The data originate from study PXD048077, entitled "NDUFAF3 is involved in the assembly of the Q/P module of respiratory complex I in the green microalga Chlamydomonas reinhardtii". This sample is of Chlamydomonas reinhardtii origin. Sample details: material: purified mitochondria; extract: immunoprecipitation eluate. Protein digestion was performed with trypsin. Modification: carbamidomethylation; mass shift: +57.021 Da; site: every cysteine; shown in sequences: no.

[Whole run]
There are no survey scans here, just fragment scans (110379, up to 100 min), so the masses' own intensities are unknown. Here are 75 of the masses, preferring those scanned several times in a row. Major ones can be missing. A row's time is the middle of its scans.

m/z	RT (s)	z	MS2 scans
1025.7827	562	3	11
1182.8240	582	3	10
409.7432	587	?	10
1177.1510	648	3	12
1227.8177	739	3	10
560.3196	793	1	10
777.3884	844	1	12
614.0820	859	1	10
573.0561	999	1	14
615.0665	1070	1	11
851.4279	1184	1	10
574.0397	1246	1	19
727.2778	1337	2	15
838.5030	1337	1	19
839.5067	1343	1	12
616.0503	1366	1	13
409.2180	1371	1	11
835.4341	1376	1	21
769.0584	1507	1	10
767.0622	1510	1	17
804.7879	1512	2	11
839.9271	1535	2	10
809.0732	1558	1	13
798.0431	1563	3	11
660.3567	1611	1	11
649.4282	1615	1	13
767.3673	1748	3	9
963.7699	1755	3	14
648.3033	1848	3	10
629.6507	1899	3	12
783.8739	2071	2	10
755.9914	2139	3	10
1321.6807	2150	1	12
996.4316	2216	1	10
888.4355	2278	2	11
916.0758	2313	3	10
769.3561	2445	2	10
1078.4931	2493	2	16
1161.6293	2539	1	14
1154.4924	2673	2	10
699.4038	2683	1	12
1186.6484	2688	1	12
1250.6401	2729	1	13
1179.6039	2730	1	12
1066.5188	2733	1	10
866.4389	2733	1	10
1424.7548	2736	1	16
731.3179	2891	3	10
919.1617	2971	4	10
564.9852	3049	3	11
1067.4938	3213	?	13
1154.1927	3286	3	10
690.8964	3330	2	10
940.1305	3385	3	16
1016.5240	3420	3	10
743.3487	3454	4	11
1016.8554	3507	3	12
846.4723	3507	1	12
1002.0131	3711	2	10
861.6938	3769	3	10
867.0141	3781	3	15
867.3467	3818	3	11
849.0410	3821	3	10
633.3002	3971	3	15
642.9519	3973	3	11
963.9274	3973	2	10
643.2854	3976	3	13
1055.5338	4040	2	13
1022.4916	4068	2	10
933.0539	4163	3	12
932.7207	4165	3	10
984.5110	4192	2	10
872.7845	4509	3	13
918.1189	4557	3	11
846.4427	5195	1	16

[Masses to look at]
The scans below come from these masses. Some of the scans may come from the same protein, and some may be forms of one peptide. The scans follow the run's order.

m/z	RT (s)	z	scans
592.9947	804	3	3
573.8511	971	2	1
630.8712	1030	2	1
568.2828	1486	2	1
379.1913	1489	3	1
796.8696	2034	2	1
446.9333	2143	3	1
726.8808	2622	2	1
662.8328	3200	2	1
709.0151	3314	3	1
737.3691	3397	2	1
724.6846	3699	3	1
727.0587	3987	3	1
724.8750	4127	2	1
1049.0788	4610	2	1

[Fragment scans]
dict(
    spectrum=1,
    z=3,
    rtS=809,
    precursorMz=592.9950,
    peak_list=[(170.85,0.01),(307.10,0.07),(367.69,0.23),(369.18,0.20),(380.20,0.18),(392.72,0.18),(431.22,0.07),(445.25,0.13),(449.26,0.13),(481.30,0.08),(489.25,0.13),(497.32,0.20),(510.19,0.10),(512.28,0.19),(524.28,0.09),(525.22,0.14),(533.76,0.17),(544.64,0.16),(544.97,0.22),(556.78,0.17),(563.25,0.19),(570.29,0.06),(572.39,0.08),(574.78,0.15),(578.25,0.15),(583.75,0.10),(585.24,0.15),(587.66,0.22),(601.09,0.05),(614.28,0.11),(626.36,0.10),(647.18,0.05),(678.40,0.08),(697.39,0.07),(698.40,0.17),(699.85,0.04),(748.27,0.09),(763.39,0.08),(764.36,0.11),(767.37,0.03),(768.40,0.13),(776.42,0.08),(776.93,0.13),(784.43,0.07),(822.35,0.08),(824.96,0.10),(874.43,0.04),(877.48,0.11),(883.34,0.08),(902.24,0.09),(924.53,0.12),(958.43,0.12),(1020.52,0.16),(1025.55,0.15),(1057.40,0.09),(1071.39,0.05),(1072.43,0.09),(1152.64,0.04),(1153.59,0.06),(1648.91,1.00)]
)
Peptide candidates:
* GAPAEAKPSALSAEPPRK, 0.90
Interpreted peaks: y7++ (392.72); y8++ (449.26); y4+ (497.32); y5+ (626.36); y6+ (697.39); y15++ (776.42); y7+ (784.43); y16++ (824.96); y11+ (1152.64); y16+ (1648.91)

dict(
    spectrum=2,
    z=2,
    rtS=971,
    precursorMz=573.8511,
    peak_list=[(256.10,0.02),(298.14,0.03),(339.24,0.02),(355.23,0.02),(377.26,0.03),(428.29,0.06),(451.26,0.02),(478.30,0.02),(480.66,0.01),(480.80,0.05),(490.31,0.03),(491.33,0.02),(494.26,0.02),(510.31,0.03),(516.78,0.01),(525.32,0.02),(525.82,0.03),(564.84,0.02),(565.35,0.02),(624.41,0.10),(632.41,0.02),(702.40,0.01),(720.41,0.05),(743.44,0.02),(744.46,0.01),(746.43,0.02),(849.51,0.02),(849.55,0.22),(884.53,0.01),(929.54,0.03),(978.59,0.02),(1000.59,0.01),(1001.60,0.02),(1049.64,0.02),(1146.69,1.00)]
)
Peptide candidates:
* PAEPKPVPLAK, 0.99
Interpreted peaks: b3+ (298.14); y4+ (428.29); int(PVPLA) (478.30); y9-H2O++ (480.80); y10++ (525.32); p-H2O++ (564.84); y6+ (624.41); int(PKPVPL) (632.41); y8+ (849.55); b9+ (929.54); y9+ (978.59); y10+ (1049.64); p+ (1146.69)

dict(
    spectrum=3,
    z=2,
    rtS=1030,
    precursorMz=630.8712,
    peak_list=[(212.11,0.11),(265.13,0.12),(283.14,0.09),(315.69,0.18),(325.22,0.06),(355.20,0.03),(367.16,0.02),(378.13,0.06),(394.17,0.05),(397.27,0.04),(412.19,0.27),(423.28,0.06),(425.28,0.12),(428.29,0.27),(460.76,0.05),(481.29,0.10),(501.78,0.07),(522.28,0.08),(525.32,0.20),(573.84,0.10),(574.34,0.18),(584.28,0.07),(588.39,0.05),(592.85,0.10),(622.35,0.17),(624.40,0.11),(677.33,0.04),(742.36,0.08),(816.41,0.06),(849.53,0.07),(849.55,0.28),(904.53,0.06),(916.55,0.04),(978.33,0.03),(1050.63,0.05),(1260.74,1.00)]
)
Against scan 2, the neutral mass is about 114.04 Da heavier. The peaks in common include that scan's y4+, y6+, y8+ and y10++. Shifted by that mass: that scan's b3+ to 412.19 (b4+ here).
Peptide candidates:
* NPAEPKPVPLAK, 0.99
Interpreted peaks: b3-H2O+ (265.13); b3+ (283.14); int(KPV) (325.22); int(EPK) (355.20); b4-H2O+ (394.17); b4+ (412.19); y8++ (425.28); y4+ (428.29); y9-NH3++ (481.29); y10++ (525.32); y11++ (573.84); p-NH3++ (622.35); y6+ (624.40); b8-NH3+ (816.41); y8+ (849.55)

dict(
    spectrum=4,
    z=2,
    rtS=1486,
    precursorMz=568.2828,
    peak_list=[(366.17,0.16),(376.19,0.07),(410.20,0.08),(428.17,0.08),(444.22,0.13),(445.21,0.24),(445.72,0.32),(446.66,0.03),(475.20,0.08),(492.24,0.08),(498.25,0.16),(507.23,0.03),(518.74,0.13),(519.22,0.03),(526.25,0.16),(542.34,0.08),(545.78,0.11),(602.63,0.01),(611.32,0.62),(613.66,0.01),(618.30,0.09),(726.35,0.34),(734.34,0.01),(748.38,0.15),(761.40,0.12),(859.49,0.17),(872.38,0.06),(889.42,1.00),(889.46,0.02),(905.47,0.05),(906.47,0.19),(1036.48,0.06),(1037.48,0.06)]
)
Peptide candidates:
* VFYDLHDAR, 0.99
Interpreted peaks: int(DLH) (366.17); b3+ (410.20); y7++ (445.21); y4+ (498.25); b4-H2O+ (507.23); y8++ (518.74); y5+ (611.32); y6+ (726.35); b7-H2O+ (872.38); y7+ (889.42); y8+ (1036.48); y8+ isotope (1037.48)

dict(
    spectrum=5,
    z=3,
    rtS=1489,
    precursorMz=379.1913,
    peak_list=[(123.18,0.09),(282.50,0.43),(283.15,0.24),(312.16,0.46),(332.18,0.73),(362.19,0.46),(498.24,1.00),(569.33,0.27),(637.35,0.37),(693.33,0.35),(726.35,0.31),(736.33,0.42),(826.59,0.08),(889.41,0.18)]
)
Same neutral mass as scan 4, at another charge and at about the same time. The peaks in common include scan 4's y4+, y6+ and y7+.
Peptide candidates:
* VFYDLHDAR, 0.90
Interpreted peaks: y4+ (498.24); y6+ (726.35); y7+ (889.41)

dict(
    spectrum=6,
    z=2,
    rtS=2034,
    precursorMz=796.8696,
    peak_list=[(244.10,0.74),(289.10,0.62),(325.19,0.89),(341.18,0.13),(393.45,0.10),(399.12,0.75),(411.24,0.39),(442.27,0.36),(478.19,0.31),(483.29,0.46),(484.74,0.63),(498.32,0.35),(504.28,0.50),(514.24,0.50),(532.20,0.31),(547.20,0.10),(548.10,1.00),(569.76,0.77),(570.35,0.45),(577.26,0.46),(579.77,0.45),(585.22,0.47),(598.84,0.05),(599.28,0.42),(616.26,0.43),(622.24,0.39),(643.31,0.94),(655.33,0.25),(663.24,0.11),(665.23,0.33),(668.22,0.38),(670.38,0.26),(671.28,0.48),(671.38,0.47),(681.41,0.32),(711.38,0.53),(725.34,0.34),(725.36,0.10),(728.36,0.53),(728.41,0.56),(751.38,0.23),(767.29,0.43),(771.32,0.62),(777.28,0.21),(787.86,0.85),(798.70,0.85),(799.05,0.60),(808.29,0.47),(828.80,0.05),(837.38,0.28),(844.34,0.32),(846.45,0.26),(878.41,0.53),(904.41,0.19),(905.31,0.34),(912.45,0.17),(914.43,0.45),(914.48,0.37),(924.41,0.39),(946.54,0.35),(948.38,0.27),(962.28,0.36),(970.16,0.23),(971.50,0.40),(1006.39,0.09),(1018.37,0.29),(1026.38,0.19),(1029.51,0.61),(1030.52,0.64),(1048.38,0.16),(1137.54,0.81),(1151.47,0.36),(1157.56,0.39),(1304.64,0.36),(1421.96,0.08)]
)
Peptide candidates:
* QCFQDWGTQPVAR, 0.99
Interpreted peaks: y4+ (442.27); b4-NH3+ (547.20); y5+ (570.35); y6+ (671.38); y7-NH3+ (711.38); y7+ (728.41); p-H2O++ (787.86); b7-NH3+ (905.31); y8+ (914.48); b8-NH3+ (1006.39); y9+ (1029.51); b9+ (1151.47); y10+ (1157.56); y11+ (1304.64)

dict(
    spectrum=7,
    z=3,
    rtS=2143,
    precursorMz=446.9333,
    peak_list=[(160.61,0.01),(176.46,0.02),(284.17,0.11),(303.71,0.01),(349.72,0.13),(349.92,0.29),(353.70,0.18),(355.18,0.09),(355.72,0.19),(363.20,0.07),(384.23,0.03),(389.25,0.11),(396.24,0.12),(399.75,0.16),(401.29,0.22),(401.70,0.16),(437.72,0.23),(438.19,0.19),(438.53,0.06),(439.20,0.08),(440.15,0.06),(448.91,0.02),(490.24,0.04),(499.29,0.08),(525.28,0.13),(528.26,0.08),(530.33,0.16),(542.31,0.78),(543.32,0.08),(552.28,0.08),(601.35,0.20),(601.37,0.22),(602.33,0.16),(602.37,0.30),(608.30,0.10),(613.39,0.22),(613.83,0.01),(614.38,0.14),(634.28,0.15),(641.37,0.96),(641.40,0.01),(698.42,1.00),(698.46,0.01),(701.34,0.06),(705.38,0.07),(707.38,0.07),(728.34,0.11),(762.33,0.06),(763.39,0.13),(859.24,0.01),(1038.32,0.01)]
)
Peptide candidates:
* IRNTGVPAELLR, 0.99
Interpreted peaks: y6++ (349.72); b3+ (384.23); b8-H2O++ (396.24); y3+ (401.29); b5-NH3+ (525.28); y4+ (530.33); b5+ (542.31); y5+ (601.37); b6+ (641.37); y6+ (698.42)

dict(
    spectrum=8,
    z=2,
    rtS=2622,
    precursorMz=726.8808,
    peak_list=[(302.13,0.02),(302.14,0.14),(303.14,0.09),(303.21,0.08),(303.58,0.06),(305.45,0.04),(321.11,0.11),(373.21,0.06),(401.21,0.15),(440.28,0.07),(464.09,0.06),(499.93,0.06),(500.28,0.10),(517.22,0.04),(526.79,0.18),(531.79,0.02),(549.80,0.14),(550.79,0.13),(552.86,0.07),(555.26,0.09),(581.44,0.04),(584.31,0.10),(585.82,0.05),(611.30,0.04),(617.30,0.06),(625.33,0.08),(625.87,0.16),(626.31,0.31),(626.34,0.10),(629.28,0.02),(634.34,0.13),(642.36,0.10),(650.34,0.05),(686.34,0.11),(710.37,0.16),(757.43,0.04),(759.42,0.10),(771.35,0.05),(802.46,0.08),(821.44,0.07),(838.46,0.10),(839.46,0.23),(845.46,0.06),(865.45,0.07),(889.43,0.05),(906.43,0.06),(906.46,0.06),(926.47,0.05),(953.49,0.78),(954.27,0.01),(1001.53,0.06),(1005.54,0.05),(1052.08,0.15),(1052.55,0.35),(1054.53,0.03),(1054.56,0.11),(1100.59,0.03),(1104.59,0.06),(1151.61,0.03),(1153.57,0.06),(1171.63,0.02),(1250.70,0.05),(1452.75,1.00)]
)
Peptide candidates:
* SDVVVDLVCYRK, 0.99
Interpreted peaks: b3+ (302.13); y2+ (303.21); a4+ (373.21); b4+ (401.21); b5+ (500.28); y8++ (526.79); y4+ (626.31); b7-H2O+ (710.37); y6-NH3+ (821.44); y6+ (838.46); y7+ (953.49); y8+ (1052.55); y9+ (1151.61); y10+ (1250.70); p+ (1452.75)

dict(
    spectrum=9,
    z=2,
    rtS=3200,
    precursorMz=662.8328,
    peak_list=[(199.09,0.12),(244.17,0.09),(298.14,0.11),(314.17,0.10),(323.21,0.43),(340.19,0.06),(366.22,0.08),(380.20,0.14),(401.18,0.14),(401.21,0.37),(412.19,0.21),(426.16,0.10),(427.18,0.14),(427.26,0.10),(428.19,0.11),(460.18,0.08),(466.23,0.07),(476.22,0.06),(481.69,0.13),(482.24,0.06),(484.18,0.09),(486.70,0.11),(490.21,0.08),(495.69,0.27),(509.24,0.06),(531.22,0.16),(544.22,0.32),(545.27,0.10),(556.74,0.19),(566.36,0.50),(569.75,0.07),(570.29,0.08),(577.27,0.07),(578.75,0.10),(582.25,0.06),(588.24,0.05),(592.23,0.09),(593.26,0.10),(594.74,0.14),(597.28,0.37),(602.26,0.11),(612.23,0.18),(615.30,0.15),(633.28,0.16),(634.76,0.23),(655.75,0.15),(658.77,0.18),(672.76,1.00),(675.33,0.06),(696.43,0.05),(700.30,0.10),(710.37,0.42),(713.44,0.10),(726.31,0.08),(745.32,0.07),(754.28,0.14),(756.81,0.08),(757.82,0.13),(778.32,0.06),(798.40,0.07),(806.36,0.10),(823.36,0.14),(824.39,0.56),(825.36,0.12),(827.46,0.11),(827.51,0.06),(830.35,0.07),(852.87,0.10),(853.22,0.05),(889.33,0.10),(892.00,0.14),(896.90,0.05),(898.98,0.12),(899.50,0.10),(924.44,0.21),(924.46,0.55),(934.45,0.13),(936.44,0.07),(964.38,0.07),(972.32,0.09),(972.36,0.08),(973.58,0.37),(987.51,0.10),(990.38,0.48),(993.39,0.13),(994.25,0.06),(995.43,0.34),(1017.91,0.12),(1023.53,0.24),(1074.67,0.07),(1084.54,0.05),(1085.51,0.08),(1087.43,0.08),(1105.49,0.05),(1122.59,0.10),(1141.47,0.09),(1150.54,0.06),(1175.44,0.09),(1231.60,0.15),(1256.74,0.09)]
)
Compared with scan 8, the neutral mass is about 128.10 Da lighter. The peaks in common include that scan's b4+. Moved by the same mass: that scan's y6+ to 710.37 (y5+ here), y8+ to 924.46 (y7+ here), y9+ to 1023.53 (y8+ here), y10+ to 1122.59 (y9+ here).
Peptide candidates:
* SDVVVDLVCYR, 0.99
Interpreted peaks: b4+ (401.21); y4+ (597.28); b6+ (615.30); y5+ (710.37); b8+ (827.46); y7+ (924.46); y8+ (1023.53); y9+ (1122.59); b10+ (1150.54)

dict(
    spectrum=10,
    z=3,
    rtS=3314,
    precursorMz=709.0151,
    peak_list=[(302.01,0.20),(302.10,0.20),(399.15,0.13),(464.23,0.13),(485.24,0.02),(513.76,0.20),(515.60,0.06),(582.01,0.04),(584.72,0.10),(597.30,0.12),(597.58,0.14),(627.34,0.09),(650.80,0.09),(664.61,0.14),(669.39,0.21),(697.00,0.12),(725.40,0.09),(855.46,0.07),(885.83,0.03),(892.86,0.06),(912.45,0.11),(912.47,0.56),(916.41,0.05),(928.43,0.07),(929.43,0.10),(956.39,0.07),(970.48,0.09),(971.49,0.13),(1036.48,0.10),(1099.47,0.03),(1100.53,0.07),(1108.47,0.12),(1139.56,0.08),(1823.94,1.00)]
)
Peptide candidates:
* DGEPPRQFVEN[+0.9840]GEFYVLK, 0.85
Interpreted peaks: b3+ (302.10); b4+ (399.15); b8++ (464.23); b9++ (513.76); y5+ (669.39); y7+ (855.46); y15++ (912.47); y8+ (970.48); y15+ (1823.94)

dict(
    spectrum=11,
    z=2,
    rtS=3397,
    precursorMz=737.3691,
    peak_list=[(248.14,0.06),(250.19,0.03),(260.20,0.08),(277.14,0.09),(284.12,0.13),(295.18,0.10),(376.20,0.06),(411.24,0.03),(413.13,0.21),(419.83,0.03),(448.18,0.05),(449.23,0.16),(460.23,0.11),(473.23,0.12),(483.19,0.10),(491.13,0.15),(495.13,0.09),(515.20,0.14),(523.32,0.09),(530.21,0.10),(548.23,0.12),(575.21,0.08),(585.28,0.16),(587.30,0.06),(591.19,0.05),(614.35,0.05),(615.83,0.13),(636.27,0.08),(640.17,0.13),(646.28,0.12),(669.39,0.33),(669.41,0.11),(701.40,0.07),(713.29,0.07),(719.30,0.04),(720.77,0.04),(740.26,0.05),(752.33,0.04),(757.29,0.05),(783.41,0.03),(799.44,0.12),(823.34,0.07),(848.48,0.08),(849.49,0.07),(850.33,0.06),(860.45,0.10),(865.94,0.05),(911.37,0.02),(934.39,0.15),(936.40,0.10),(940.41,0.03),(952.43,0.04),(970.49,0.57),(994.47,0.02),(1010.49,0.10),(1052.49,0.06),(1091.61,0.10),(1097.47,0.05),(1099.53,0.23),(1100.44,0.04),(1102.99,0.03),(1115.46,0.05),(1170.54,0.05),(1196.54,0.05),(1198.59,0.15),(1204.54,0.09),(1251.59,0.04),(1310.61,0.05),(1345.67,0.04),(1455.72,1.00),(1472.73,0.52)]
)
Peptide candidates:
* QFVEN[+0.9840]GEFYVLK, 0.95
Interpreted peaks: b8-H2O+ (934.39); y8+ (970.49); b9-H2O+ (1097.47); y9+ (1099.53); b9+ (1115.46); b10-H2O+ (1196.54); y10+ (1198.59); y11+ (1345.67)

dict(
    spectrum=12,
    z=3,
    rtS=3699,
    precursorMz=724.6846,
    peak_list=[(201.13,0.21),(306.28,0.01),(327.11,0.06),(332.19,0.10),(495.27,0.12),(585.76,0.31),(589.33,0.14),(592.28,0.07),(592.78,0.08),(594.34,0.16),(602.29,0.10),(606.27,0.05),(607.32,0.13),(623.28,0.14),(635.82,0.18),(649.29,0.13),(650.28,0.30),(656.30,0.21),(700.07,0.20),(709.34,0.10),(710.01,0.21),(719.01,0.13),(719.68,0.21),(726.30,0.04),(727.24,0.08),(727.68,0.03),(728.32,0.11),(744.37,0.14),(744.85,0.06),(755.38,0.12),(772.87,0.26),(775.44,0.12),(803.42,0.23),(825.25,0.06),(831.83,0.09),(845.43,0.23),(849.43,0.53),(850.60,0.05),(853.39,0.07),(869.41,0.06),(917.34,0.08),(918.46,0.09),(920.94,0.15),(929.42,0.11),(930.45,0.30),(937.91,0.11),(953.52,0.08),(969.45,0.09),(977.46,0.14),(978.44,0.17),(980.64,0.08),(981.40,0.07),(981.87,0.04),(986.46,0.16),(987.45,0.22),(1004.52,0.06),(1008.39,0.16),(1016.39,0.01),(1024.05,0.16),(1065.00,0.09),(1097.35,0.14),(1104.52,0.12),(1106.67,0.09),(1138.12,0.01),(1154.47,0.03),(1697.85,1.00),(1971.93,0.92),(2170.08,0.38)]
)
Peptide candidates:
* SLNCPIFHVN[+0.9840]ADDVESVVR, 0.99
Interpreted peaks: b2+ (201.13); int(PIFH) (495.27); y5+ (589.33); b10++ (592.28); b10++ isotope (592.78); int(PIFHV) (594.34); y11++ (602.29); p-NH3+++ (719.01); y13++ (744.37); y7+ (803.42); y15++ (849.43); y8+ (918.46); y16-NH3++ (920.94); b8+ (969.45); y17-H2O++ (977.46); y17++ (986.46); y10+ (1104.52); y15+ (1697.85); y17+ (1971.93)

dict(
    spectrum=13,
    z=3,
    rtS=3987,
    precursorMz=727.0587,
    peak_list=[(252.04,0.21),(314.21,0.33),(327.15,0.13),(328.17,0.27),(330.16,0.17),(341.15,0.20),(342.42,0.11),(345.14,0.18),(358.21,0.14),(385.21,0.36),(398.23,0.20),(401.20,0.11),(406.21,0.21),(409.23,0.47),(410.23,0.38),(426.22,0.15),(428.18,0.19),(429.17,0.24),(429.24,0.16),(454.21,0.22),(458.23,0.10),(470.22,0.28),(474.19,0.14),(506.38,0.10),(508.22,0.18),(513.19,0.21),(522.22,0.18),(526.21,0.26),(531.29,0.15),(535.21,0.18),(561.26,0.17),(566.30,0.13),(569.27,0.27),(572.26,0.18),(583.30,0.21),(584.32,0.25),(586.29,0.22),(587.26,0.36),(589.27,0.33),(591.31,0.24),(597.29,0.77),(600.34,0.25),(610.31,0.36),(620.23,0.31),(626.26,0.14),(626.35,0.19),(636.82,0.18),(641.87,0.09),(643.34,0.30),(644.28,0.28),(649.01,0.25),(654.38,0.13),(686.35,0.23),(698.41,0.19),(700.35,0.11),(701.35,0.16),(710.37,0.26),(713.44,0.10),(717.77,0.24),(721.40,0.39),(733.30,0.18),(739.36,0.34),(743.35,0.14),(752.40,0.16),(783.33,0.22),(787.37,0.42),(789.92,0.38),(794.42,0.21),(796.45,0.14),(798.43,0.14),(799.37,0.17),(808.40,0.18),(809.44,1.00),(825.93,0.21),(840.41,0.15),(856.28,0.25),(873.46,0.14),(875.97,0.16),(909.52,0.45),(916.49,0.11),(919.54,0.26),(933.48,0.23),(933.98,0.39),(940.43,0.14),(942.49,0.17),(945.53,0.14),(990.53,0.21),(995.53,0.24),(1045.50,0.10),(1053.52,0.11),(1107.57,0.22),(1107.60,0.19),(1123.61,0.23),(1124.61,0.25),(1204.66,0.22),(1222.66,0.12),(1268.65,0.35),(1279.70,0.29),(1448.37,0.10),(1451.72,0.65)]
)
Peptide candidates:
* TVIDTAADLGVQSVVIGMPHR, 0.99
Interpreted peaks: b3+ (314.21); int(DLGV) (385.21); y3+ (409.23); b6-H2O+ (583.30); y5+ (597.29); y6+ (710.37); p-NH3+++ (721.40); b8+ (787.37); y15++ (789.92); y7+ (809.44); y17++ (875.97); y18++ (933.48); y18++ isotope (933.98); y9+ (995.53); y10+ (1123.61); y10+ isotope (1124.61); y11-H2O+ (1204.66); y11+ (1222.66); y12+ (1279.70)

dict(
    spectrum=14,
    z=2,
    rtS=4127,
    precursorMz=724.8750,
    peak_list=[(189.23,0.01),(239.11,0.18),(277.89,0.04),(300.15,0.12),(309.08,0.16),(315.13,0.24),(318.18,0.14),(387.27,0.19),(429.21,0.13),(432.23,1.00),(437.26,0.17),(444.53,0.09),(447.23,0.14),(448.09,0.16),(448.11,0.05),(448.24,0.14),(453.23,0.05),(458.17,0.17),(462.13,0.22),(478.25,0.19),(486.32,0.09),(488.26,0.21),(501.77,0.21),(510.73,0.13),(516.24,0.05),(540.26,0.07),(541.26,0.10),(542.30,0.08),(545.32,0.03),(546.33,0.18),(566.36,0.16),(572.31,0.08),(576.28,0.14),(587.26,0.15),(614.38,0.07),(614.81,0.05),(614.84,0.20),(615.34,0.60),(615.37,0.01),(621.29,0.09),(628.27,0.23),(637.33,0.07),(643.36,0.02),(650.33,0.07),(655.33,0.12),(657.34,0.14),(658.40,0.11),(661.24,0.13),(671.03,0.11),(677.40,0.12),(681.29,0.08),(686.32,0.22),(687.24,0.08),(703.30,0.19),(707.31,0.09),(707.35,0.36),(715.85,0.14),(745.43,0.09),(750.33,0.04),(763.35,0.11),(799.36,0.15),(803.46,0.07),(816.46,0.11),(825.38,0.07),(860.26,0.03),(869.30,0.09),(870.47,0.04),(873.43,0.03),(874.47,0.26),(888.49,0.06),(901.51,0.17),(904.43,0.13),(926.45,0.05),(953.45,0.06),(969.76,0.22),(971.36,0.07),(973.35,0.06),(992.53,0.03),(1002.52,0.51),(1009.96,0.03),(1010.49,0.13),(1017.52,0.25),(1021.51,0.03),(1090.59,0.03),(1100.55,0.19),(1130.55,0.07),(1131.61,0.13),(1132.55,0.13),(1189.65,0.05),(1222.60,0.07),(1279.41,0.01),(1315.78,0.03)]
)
Peptide candidates:
* FGLEGAESLIPGMK, 0.99
Interpreted peaks: int(GLE) (300.15); b3+ (318.18); b4-H2O+ (429.21); y4+ (432.23); b4+ (447.23); y10++ (501.77); y5+ (545.32); y6+ (658.40); b7-H2O+ (686.32); y7+ (745.43); y8+ (874.47); b9+ (904.43); y10+ (1002.52); b10+ (1017.52)

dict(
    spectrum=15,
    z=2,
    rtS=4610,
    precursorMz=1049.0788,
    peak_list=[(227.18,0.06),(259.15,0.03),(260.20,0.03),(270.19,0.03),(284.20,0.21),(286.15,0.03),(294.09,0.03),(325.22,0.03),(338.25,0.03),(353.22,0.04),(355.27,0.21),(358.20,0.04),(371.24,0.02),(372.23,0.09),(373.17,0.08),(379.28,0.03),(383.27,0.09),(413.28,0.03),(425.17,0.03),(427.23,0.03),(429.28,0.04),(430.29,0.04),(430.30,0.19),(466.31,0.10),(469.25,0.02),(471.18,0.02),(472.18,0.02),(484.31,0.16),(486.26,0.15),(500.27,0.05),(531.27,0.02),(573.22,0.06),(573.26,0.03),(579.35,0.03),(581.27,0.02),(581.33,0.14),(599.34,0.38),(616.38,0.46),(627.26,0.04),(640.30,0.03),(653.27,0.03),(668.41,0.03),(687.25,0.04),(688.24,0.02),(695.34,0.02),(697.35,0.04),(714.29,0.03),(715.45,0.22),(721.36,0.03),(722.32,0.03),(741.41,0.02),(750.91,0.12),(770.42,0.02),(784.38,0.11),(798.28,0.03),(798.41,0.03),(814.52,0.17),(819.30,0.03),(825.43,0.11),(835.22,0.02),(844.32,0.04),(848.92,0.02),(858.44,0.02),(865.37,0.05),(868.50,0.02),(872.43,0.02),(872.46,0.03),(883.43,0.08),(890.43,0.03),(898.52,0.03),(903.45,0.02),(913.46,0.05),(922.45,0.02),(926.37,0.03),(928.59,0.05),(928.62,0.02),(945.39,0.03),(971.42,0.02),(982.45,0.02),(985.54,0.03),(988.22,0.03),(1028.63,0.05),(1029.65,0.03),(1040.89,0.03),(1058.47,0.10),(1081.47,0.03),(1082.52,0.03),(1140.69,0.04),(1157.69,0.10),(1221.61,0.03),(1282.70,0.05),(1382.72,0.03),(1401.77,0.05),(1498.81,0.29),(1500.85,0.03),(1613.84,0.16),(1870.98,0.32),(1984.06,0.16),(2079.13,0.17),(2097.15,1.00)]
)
Peptide candidates:
* IIGVTDPEDETLVVWGILK, 0.99
Interpreted peaks: b2+ (227.18); y2+ (260.20); b3+ (284.20); y3-H2O+ (355.27); int(GVTD) (373.17); b4+ (383.27); y4-NH3+ (413.28); y4+ (430.30); b5-H2O+ (466.31); b5+ (484.31); y10++ (579.35); b6-H2O+ (581.33); b6+ (599.34); y5+ (616.38); y6+ (715.45); y13-NH3++ (741.41); y14-H2O++ (798.41); y7+ (814.52); b8+ (825.43); b9-H2O+ (922.45); y9+ (1028.63); y10+ (1157.69); b13+ (1382.72); y12+ (1401.77); y13+ (1498.81); y14+ (1613.84); y17+ (1870.98); y18+ (1984.06); p+ (2097.15)

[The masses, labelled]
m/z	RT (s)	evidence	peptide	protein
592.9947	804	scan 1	GAPAEAKPSALSAEPPRK	Uncharacterized protein (A8HRZ4)
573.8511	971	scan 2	PAEPKPVPLAK	2-oxoglutarate dehydrogenase, mitochondrial (A0A2K3D581)
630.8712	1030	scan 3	NPAEPKPVPLAK	2-oxoglutarate dehydrogenase, mitochondrial (A0A2K3D581)
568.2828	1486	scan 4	VFYDLHDAR	2-oxoglutarate dehydrogenase, mitochondrial (A0A2K3D581)
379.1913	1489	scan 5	VFYDLHDAR	2-oxoglutarate dehydrogenase, mitochondrial (A0A2K3D581)
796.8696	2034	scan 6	QCFQDWGTQPVAR	Uncharacterized protein (A8J907)
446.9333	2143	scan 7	IRNTGVPAELLR	2-oxoglutarate dehydrogenase, mitochondrial (A0A2K3D581)
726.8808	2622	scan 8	SDVVVDLVCYRK	2-oxoglutarate dehydrogenase, mitochondrial (A0A2K3D581)
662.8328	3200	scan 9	SDVVVDLVCYR	2-oxoglutarate dehydrogenase, mitochondrial (A0A2K3D581)
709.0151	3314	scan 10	DGEPPRQFVEN[+0.9840]GEFYVLK	Uncharacterized protein (A8HRZ4)
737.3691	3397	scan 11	QFVEN[+0.9840]GEFYVLK	Uncharacterized protein (A8HRZ4)
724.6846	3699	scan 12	SLNCPIFHVN[+0.9840]ADDVESVVR	2-oxoglutarate dehydrogenase, mitochondrial (A0A2K3D581)
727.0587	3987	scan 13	TVIDTAADLGVQSVVIGMPHR	2-oxoglutarate dehydrogenase, mitochondrial (A0A2K3D581)
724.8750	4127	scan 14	FGLEGAESLIPGMK	2-oxoglutarate dehydrogenase, mitochondrial (A0A2K3D581)
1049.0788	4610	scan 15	IIGVTDPEDETLVVWGILK	Uncharacterized protein (A8HRZ4)

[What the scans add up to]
- Scans 1, 10, 11 and 15: 4 peptides of Uncharacterized protein (CHLRE_13g567600v5, A8HRZ4). These scans cover residues 59-76 and 113-149 of its 175 residues.
- Scans 2, 3, 4, 5, 7, 8, 9, 12, 13 and 14: 9 peptides of 2-oxoglutarate dehydrogenase, mitochondrial (CHLRE_12g537200v5, A0A2K3D581). These scans cover residues 38-49, 272-306, 464-482, 496-507, 597-608 and 923-931 of its 1042 residues.